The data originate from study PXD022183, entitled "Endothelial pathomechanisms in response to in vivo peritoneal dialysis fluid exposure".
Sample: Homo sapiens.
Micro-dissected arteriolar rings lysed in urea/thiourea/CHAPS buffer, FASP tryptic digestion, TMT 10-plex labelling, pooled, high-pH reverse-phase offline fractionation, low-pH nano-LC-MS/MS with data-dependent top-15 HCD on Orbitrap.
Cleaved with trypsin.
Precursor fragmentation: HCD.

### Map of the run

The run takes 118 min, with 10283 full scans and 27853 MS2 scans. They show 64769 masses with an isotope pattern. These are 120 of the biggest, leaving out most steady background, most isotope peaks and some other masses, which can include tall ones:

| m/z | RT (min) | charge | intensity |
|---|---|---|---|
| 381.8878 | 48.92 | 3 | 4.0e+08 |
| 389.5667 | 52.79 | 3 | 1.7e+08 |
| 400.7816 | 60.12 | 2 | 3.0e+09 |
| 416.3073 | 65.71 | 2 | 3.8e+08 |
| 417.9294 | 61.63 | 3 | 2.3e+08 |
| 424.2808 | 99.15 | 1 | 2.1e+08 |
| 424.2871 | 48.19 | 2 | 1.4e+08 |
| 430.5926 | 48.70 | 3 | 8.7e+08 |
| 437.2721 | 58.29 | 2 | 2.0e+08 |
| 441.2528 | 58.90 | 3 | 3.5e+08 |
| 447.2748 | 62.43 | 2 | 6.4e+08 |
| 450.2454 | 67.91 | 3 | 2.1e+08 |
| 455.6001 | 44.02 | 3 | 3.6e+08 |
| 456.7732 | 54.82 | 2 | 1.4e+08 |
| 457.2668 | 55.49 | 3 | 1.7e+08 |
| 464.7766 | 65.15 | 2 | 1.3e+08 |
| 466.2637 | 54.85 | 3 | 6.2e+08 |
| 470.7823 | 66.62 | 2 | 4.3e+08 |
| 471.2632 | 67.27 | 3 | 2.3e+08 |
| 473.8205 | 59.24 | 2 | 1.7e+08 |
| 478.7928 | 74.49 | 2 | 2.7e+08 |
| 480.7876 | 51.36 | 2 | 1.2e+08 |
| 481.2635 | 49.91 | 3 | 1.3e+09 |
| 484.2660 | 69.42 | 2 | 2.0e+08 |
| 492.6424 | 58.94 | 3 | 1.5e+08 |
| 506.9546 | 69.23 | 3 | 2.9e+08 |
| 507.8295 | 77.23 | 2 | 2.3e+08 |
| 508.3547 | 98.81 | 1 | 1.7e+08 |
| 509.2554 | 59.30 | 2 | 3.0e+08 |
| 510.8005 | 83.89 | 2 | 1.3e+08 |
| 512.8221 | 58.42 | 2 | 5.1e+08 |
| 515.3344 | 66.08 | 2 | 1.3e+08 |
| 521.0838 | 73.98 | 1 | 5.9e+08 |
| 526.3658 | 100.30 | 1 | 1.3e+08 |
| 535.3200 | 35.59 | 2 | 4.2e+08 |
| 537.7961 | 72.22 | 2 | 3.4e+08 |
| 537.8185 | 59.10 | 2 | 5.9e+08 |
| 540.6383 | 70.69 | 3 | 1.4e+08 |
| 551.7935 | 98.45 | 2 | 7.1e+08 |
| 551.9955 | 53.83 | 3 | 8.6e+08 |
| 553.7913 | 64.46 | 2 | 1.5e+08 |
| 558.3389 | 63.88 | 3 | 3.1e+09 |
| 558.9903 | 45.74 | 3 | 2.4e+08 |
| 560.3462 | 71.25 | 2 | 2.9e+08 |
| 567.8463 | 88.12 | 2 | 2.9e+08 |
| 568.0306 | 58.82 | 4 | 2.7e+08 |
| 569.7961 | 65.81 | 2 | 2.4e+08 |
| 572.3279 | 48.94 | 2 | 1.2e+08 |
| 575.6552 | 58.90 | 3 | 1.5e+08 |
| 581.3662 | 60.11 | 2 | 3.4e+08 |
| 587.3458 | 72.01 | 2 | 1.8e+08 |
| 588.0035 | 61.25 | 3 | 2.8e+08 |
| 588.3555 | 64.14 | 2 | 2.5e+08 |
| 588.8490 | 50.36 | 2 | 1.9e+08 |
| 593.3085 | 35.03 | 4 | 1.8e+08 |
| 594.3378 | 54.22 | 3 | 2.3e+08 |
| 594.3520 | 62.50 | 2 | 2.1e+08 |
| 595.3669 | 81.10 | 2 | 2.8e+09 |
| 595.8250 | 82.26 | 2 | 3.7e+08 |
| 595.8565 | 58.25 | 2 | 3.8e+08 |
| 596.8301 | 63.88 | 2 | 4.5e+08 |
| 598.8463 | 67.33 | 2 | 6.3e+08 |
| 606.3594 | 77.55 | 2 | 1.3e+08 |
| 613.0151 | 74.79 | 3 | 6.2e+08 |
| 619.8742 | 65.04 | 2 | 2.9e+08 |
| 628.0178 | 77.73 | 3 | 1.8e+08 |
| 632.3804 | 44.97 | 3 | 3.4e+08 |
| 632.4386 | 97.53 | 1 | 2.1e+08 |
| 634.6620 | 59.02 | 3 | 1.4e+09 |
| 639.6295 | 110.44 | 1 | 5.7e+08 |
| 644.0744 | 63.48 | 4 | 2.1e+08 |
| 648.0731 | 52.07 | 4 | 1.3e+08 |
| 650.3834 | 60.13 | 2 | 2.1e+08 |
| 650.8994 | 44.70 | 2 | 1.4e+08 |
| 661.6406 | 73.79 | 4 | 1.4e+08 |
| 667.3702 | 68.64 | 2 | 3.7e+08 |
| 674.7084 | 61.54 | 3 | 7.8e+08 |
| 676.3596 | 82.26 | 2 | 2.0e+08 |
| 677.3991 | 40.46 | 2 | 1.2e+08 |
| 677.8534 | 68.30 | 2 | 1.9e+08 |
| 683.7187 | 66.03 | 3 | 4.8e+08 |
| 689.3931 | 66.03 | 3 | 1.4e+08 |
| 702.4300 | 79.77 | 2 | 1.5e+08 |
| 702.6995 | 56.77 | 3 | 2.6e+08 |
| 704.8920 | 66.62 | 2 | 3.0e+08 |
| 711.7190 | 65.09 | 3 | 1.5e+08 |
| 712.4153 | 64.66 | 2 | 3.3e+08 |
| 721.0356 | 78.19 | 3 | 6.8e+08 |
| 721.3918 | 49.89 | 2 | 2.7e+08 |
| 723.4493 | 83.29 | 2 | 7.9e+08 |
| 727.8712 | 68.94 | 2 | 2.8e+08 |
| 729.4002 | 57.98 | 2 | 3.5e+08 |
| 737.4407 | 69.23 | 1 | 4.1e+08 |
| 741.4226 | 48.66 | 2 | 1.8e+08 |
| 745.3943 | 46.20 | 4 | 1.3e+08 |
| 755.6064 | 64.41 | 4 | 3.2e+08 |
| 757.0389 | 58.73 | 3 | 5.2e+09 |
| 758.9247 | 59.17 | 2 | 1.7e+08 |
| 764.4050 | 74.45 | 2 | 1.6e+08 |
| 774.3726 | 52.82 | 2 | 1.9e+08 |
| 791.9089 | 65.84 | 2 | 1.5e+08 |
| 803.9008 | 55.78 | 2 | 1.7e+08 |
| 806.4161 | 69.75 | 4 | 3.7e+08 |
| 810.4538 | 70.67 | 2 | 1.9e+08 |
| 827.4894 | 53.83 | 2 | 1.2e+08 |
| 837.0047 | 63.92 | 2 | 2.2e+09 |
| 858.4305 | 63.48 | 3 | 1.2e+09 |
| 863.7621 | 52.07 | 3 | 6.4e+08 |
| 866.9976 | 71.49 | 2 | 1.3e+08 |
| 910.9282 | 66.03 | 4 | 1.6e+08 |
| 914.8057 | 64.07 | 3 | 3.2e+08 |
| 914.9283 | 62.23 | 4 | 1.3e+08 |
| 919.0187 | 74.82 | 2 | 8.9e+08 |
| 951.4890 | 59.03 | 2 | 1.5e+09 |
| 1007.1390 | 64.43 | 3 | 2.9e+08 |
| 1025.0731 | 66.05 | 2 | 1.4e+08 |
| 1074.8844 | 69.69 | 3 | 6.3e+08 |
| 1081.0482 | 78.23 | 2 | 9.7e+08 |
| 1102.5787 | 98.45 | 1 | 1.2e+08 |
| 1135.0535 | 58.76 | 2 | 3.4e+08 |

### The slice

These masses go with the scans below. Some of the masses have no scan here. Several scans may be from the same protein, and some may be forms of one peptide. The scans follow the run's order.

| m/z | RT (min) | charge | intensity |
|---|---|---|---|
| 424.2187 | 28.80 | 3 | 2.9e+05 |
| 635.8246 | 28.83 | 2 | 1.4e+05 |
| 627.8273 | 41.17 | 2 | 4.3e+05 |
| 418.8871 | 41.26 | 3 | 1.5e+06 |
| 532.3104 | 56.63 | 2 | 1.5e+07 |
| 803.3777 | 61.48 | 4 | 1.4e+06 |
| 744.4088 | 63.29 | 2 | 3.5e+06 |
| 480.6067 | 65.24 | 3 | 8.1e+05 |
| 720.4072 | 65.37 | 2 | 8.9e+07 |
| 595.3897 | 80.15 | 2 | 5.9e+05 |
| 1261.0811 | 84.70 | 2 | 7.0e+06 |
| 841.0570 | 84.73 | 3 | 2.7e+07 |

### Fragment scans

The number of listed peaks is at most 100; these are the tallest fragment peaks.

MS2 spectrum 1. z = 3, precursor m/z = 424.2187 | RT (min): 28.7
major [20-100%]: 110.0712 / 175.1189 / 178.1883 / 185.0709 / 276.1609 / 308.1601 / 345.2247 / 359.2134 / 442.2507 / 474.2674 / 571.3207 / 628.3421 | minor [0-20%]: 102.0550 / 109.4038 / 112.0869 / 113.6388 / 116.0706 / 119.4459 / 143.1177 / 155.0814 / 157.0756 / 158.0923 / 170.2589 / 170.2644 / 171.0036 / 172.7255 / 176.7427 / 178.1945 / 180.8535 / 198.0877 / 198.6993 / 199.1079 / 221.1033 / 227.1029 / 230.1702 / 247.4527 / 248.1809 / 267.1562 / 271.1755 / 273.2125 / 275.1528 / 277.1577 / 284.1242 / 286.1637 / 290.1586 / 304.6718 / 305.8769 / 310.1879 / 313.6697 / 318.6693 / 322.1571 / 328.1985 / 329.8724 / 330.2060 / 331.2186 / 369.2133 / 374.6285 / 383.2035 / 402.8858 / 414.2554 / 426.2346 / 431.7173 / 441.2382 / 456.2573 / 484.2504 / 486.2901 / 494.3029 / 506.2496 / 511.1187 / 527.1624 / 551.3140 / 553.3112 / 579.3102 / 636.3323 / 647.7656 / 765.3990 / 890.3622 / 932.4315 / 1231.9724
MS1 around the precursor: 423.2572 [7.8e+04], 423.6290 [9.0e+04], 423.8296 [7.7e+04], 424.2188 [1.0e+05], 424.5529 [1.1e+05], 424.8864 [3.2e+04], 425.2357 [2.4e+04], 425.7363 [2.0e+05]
Peptide: (tmt)-EM(ox)HGPEGLR (secure)
From: Alpha-2-macroglobulin (A2M, P01023)
Assignments:
immonium E	102.06
immonium H	110.07
immonium R-NH3	112.09
y1-NH3	158.09
y1	175.12
intact tag	230.17
y2-NH3	271.18
y5-H2O^2+	277.16
internal-GPE	284.12
y5^2+	286.16
b3^2+	322.16
y3-NH3	328.20
a1	331.22
y3	345.22
b1	359.21
y7^2+	383.20
precursor-CH4SO^3+	402.89
b2-CH4SO	442.25
y4-H2O	456.26
y4	474.27
b2	506.25
y5-H2O	553.31
y5	571.32
b3-CH4SO	579.31
y6	628.34
b4-CH4SO	636.33
y7	765.40

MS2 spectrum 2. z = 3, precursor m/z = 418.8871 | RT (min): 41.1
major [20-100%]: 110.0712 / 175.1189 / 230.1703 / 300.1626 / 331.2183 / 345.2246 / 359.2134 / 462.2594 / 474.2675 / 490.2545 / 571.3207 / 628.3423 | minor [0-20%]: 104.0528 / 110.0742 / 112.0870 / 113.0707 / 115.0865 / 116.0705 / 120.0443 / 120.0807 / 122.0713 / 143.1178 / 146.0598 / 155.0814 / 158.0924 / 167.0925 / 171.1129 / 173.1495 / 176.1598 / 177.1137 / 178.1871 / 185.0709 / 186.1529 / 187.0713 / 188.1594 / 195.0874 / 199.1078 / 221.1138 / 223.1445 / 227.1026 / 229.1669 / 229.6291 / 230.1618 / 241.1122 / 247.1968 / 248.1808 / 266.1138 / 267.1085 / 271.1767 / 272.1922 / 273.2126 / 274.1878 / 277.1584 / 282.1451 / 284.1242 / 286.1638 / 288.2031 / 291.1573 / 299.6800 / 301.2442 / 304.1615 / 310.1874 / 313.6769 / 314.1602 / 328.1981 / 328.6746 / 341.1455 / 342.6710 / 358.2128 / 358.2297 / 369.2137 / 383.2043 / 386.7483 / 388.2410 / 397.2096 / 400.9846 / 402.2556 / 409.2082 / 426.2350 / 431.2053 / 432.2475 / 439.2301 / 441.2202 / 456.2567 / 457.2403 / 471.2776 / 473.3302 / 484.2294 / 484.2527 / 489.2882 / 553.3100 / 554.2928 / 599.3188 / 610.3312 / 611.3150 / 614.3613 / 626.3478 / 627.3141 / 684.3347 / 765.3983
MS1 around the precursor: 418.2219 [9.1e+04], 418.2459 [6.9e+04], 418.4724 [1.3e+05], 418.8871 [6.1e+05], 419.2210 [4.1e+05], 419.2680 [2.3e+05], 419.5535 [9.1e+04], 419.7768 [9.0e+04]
Against scan 1, the neutral mass is about 15.99 Da lighter. Recurring here: that scan's y1, y3, y4, y5, y5^2+, y6, y7 and y7^2+. Shifted by that mass, divided by the ion's charge: scan 1's b2 to 490.25, b3^2+ to 314.16.
Peptide: (tmt)-EMHGPEGLR (secure)
From: Alpha-2-macroglobulin (A2M, P01023)
Assignments:
immonium M	104.05
immonium H	110.07
immonium R-NH3	112.09
internal-GL-CO	143.12
internal-GP	155.08
y1-NH3	158.09
internal-HG-CO	167.09
internal-GL	171.11
y1	175.12
internal-EG	187.07
internal-HG	195.09
internal-PE-CO	199.11
internal-PE	227.10
intact tag	230.17
internal-GPE-H2O	266.11
y2-NH3	271.18
y5-H2O^2+	277.16
internal-GPE	284.12
y5^2+	286.16
y2	288.20
b3^2+	314.16
y3-NH3	328.20
a1	331.22
internal-GPEG	341.15
b4^2+	342.67
y3	345.22
b1	359.21
y7^2+	383.20
internal-PEGL	397.21
y4-H2O	456.26
y4-NH3	457.24
a2	462.26
y4	474.27
b7^2+	484.23
b2	490.25
y5-H2O	553.31
y5-NH3	554.29
y5	571.32
a3	599.32
y6-H2O	610.33
y6-NH3	611.32
b3	627.31
y6	628.34
b4	684.33
y7	765.40

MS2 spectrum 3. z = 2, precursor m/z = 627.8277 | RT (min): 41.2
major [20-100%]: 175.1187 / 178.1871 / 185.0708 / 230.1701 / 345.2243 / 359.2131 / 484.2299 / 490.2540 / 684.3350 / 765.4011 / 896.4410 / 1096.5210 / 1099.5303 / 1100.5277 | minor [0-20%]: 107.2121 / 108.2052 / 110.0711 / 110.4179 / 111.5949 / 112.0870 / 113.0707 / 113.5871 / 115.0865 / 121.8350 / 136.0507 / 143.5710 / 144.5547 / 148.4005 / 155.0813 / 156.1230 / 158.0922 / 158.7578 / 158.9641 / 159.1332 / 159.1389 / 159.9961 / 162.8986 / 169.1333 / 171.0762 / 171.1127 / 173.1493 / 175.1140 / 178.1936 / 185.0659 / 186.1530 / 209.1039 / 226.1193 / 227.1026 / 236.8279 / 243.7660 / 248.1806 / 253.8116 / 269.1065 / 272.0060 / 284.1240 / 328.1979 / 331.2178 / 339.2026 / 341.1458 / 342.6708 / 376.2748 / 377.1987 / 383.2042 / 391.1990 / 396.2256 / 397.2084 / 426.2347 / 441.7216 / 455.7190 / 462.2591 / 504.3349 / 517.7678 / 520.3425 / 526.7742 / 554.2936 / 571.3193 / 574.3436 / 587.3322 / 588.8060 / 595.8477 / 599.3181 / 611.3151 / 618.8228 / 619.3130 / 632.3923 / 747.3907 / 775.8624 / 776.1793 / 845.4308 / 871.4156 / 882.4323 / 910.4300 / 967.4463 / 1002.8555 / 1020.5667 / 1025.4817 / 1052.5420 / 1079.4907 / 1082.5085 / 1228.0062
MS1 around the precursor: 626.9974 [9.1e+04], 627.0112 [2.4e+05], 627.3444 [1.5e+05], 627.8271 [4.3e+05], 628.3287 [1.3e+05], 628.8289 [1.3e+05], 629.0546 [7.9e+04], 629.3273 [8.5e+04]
The same neutral mass as scan 2, in a different charge state and at about the same time. Shared peaks include scan 2's b4, b4^2+, b7^2+, y1, y3, y5, y7 and y7^2+.
Peptide: (tmt)-EMHGPEGLR (secure)
From: Alpha-2-macroglobulin (A2M, P01023)
Assignments:
immonium H	110.07
immonium R-NH3	112.09
internal-GP	155.08
y1-NH3	158.09
internal-GL	171.11
y1	175.12
internal-PE	227.10
intact tag	230.17
internal-MH	269.11
internal-GPE	284.12
y3-NH3	328.20
a1	331.22
internal-GPEG	341.15
b4^2+	342.67
y3	345.22
b1	359.21
y7^2+	383.20
b5^2+	391.20
internal-PEGL	397.21
b6^2+	455.72
a2	462.26
b7^2+	484.23
b2	490.25
y5-NH3	554.29
y5	571.32
a3	599.32
y6-NH3	611.32
precursor-H2O^2+	618.82
precursor-NH3^2+	619.31
b4	684.34
y7-H2O	747.39
y7	765.40
a6	882.43
y8	896.44
b6	910.43
b7	967.45

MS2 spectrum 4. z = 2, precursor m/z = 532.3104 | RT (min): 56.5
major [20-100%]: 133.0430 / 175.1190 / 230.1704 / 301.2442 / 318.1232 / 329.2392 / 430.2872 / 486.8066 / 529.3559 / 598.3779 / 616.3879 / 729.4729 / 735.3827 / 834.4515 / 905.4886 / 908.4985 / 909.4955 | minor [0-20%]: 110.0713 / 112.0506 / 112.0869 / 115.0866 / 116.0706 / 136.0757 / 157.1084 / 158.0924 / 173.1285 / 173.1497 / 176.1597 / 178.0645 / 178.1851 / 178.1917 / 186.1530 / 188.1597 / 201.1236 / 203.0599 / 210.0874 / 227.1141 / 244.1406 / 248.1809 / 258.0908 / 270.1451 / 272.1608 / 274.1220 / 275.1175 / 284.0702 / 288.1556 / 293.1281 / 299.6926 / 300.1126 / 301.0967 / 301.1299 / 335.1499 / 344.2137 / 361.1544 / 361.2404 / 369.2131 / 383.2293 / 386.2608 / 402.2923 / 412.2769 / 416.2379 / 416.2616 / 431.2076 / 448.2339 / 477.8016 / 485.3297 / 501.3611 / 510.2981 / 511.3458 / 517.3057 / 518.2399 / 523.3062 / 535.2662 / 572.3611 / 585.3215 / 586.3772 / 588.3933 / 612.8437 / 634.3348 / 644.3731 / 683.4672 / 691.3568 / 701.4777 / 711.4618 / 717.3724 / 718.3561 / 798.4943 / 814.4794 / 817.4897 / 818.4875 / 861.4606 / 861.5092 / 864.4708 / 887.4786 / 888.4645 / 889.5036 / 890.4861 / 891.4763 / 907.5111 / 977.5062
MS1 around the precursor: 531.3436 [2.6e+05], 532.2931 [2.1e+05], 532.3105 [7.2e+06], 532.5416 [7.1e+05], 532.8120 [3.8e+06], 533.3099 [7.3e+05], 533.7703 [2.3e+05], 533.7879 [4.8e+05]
Peptide: (tmt)-VTVSIC(cam)R (secure)
From: Alpha-2-macroglobulin (A2M, P01023)
Assignments:
immonium R-NH3	112.09
immonium C(cam)	133.04
y1-H2O	157.11
y1-NH3	158.09
internal-TV-CO	173.13
y1	175.12
internal-TV	201.12
intact tag	230.17
internal-TVS-H2O	270.15
internal-IC(cam)	274.12
internal-TVS	288.16
a1	301.24
y2-NH3	318.12
b1	329.24
y2	335.15
internal-SIC(cam)	361.15
a2	402.29
b2-H2O	412.28
b2	430.29
y3-NH3	431.21
y3	448.23
a3	501.36
b3-H2O	511.35
y4-NH3	518.24
precursor-H2O^2+	523.31
b3	529.36
y4	535.27
a4	588.39
b4-H2O	598.38
b4	616.39
y5	634.33
a5	701.48
b5-H2O	711.46
y6-H2O	717.37
y6-NH3	718.36
b5	729.47
y6	735.38
a6	861.51
b6	889.50

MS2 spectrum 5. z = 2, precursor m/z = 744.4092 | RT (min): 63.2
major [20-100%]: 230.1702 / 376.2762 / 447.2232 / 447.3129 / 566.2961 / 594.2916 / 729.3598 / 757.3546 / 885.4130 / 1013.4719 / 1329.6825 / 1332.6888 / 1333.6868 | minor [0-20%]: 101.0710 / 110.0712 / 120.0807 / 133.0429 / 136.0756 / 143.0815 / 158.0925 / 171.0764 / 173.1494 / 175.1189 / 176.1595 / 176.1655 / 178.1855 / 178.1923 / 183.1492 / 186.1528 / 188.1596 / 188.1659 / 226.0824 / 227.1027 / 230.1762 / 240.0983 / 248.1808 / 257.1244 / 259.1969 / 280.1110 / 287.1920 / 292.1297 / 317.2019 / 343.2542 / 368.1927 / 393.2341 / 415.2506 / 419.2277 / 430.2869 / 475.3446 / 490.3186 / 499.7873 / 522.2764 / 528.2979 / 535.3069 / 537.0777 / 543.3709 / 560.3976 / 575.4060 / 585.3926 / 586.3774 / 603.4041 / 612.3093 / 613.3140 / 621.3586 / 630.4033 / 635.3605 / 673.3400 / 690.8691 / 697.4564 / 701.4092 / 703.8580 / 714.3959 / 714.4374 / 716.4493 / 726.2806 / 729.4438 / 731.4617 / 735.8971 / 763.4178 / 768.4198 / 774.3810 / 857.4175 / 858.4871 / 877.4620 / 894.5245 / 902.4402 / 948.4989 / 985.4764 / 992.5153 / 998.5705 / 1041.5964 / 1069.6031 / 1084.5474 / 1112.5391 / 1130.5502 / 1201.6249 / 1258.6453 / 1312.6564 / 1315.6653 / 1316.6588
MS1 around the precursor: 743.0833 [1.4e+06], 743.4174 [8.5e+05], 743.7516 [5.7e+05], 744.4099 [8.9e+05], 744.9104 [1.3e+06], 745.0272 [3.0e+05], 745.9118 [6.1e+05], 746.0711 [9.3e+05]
Peptide: (tmt)-GC(cam)FYQQVK(tmt) (secure)
From: Alpha-2-macroglobulin (A2M, P01023)
Assignments:
immonium Q	101.07
immonium F	120.08
immonium C(cam)	133.04
immonium Y	136.08
intact tag	230.17
a1	259.20
b1	287.19
y1	376.28
a2	419.23
b2	447.22
y2	475.34
a3	566.30
y3-H2O	585.39
y3-NH3	586.38
b3	594.29
y3	603.40
y4-NH3	714.44
a4	729.36
y4	731.46
precursor-NH3^2+	735.90
b4	757.35
a5	857.42
b5	885.41
y5	894.52
a6	985.48
b6	1013.47
y6	1041.60
a7	1084.55
b7	1112.54
y7	1201.62

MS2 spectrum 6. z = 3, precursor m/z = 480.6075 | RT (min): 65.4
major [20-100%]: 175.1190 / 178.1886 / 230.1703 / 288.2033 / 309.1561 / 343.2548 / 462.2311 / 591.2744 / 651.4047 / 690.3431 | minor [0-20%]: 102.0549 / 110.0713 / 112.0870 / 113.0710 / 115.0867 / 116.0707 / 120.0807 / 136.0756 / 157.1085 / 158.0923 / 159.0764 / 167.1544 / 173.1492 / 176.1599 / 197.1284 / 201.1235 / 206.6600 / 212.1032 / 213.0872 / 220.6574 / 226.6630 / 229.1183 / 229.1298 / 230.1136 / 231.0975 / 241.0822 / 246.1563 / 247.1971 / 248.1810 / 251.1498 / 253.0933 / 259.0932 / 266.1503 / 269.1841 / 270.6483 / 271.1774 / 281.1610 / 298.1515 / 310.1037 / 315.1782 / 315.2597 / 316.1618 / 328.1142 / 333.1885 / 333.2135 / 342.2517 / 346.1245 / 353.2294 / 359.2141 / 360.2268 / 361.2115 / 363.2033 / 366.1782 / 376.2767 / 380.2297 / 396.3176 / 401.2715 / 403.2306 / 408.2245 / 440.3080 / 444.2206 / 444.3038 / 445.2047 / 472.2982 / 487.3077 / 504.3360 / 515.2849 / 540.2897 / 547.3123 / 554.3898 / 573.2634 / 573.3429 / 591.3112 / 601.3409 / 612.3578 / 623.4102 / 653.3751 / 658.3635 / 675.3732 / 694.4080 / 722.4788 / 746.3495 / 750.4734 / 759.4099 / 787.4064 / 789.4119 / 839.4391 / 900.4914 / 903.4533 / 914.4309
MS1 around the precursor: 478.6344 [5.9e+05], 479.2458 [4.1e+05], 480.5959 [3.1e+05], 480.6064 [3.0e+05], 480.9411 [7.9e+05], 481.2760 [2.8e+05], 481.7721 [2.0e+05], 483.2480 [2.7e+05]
Peptide: (tmt)-LPPNVVEESAR (secure)
From: Alpha-2-macroglobulin (A2M, P01023)
Assignments:
immonium E	102.05
immonium R-NH3	112.09
y1-H2O	157.11
y1-NH3	158.09
internal-SA	159.08
y1	175.12
internal-VE-CO	201.12
internal-PN	212.10
internal-VE	229.12
y2-NH3	229.13
intact tag	230.17
internal-EE-CO	231.10
internal-EE-H2O	241.08
y2	246.16
internal-EE	259.09
internal-PPN	309.16
y3-H2O	315.18
a1	315.26
y3-NH3	316.16
internal-EES-H2O	328.11
y3	333.19
b1	343.25
internal-EES	346.12
internal-PPNV	408.22
b2	440.31
y4-H2O	444.22
y4-NH3	445.20
y4	462.23
y5-H2O	573.26
y5	591.27
a4	623.41
b4	651.40
y6	690.34
a5	722.48
b5	750.47
y7	789.41
y8	903.45

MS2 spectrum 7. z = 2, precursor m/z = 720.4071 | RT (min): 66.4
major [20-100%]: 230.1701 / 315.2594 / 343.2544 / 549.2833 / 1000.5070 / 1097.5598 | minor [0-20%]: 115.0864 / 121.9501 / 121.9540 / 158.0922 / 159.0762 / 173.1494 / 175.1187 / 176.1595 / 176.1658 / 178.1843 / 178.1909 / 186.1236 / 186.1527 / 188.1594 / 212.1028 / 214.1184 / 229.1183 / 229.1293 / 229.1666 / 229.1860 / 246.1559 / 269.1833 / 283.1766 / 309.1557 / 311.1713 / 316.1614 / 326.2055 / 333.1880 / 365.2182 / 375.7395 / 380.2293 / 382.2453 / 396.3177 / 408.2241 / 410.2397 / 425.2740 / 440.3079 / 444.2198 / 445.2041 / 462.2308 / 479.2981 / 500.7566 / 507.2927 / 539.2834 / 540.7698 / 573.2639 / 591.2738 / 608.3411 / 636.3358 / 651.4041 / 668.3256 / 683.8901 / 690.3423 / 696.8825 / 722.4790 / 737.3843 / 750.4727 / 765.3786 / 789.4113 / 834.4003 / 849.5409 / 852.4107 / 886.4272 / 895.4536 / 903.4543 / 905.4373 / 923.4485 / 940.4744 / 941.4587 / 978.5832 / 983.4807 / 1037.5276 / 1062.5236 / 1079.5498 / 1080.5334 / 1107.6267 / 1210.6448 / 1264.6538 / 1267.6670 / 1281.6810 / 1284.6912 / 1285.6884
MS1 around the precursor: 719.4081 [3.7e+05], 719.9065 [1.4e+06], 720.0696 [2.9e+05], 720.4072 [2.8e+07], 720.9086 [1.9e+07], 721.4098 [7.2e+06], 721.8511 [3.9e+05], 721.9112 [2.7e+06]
The same neutral mass as scan 6, in a different charge state. The peaks in common include scan 6's y1, y2, y3, y4, y5, y6, y7 and y8.
Peptide: (tmt)-LPPNVVEESAR (secure)
From: Alpha-2-macroglobulin (A2M, P01023)
Assignments:
y1-NH3	158.09
internal-SA	159.08
y1	175.12
internal-NV-CO	186.12
internal-PN	212.10
internal-NV	214.12
internal-VE	229.12
y2-NH3	229.13
intact tag	230.17
y2	246.16
internal-PPN	309.16
internal-PNV	311.17
a1	315.26
y3-NH3	316.16
y3	333.19
b1	343.25
internal-PPNV	408.22
internal-PNVV	410.24
b2	440.31
y4-H2O	444.22
y4-NH3	445.20
y4	462.23
y9^2+	500.76
internal-PPNVV	507.29
internal-PNVVE	539.28
y10-NH3^2+	540.77
y10^2+	549.28
y5-H2O	573.26
y5	591.27
internal-PPNVVE	636.34
b4	651.40
internal-PNVVEE	668.33
y6	690.34
a5	722.48
b5	750.47
y7	789.41
b6	849.54
y8-NH3	886.43
y8	903.45
b7	978.58
y9-NH3	983.48
y9	1000.51
y10-H2O	1079.55
y10-NH3	1080.53
y10	1097.56
b8	1107.63

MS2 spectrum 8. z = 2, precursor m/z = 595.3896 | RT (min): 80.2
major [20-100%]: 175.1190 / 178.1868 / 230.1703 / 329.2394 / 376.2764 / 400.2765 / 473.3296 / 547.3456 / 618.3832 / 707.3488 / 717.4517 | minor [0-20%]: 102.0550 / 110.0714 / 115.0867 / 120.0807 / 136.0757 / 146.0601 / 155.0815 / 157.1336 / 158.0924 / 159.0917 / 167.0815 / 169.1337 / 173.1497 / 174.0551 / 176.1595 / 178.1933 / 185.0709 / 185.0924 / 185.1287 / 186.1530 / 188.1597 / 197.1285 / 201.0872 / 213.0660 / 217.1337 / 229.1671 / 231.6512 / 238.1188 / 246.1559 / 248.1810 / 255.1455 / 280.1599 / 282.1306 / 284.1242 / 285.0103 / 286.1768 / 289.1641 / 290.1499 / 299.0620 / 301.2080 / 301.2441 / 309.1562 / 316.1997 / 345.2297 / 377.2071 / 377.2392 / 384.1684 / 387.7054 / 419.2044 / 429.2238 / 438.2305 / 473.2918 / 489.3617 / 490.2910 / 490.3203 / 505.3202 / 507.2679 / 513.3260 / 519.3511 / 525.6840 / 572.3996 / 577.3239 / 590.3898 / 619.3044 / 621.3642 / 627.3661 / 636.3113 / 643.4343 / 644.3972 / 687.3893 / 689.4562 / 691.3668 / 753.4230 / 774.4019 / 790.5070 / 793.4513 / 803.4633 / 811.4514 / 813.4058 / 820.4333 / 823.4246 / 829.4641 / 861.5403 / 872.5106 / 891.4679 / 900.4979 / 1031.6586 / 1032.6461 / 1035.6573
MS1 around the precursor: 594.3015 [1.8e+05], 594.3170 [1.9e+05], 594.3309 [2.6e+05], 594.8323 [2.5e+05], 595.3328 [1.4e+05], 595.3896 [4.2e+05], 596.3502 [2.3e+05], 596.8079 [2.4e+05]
Peptide: (tmt)-VAFAVPK(tmt) (secure)
From: Alpha-2-macroglobulin (A2M, P01023)
Assignments:
immonium F	120.08
intact tag	230.17
internal-AFA	290.15
a1	301.24
b1	329.24
y1	376.28
b2	400.28
y2	473.33
a3	519.35
b3	547.35
y3	572.40
a4	590.39
b4	618.38
y4	643.43
a5	689.46
b5	717.45
y5	790.51
y6	861.54

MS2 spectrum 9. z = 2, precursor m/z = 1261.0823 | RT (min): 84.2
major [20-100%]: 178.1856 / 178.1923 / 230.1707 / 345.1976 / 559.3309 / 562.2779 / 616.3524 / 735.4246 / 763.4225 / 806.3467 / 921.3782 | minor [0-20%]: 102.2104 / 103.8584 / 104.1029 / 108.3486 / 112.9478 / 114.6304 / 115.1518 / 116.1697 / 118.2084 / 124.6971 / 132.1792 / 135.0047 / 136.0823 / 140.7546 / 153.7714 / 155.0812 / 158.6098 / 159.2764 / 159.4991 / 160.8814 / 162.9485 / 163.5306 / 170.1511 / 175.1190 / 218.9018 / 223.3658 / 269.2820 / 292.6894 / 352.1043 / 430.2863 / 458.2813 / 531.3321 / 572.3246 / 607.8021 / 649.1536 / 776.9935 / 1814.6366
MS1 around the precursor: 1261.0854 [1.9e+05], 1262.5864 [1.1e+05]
Peptide: (tmt)-DLTGFPGPLNDQDN(deam)EDC(cam)INR selected as M+1 (favoured)
From: Alpha-2-macroglobulin (A2M, P01023), if the peptide is right
Assignments:
y1	175.12
intact tag	230.17
b1	345.20
a2	430.29
b2	458.28
a3	531.33
b3	559.33
y4	562.28
b4	616.35
a5	735.42
b5	763.42
y6	806.35
y7	921.38

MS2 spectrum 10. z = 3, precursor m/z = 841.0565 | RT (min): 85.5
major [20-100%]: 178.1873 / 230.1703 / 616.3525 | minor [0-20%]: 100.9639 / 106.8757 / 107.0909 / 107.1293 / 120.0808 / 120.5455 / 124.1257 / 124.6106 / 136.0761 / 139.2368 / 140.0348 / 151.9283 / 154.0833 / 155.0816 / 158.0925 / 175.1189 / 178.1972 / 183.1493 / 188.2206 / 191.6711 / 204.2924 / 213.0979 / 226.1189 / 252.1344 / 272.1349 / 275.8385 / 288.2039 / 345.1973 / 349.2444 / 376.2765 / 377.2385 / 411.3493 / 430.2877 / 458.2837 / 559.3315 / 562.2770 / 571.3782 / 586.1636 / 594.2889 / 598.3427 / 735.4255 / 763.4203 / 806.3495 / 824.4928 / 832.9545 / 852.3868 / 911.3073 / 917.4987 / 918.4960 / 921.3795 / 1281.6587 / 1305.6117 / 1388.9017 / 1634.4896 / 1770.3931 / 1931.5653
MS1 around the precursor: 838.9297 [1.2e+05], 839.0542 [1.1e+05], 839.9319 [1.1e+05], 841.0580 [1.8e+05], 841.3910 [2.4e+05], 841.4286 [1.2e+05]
Peptide: (tmt)-DLTGFPGPLNDQDN(deam)EDC(cam)INR selected as M+1 (probable)
From: Alpha-2-macroglobulin (A2M, P01023)
Assignments:
immonium F	120.08
y1-NH3	158.09
y1	175.12
intact tag	230.17
internal-PGP	252.13
y2-NH3	272.13
b1	345.20
a2	430.29
b2	458.28
b3	559.33
y4	562.28
internal-PGPLND	594.29
b4-H2O	598.34
b4	616.35
a5	735.43
b5	763.42
y6	806.35
b7	917.50
b7 iso1	918.50
y7	921.38

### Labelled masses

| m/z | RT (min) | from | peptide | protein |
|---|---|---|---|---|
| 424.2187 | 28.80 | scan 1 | (tmt)-EM(ox)HGPEGLR | A2M |
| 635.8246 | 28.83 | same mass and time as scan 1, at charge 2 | (tmt)-EM(ox)HGPEGLR | A2M |
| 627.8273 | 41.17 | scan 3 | (tmt)-EMHGPEGLR | A2M |
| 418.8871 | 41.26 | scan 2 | (tmt)-EMHGPEGLR | A2M |
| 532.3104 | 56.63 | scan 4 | (tmt)-VTVSIC(cam)R | A2M |
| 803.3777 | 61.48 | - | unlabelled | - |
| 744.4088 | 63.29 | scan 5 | (tmt)-GC(cam)FYQQVK(tmt) | A2M |
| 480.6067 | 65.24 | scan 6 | (tmt)-LPPNVVEESAR | A2M |
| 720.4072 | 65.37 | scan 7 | (tmt)-LPPNVVEESAR | A2M |
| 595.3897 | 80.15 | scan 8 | (tmt)-VAFAVPK(tmt) | A2M |
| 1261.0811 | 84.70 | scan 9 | (tmt)-DLTGFPGPLNDQDN(deam)EDC(cam)INR selected as M+1 (uncertain) | A2M, if the peptide is right |
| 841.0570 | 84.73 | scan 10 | (tmt)-DLTGFPGPLNDQDN(deam)EDC(cam)INR selected as M+1 | A2M |

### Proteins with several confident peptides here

- Scans 1, 2, 3, 4, 5, 6, 7, 8 and 10: 6 peptides of Alpha-2-macroglobulin (A2M, P01023). These scans cover residues 87-93, 264-270, 298-305, 626-645, 696-704 and 935-945 of its 1474 residues. Scan 9 may belong here too.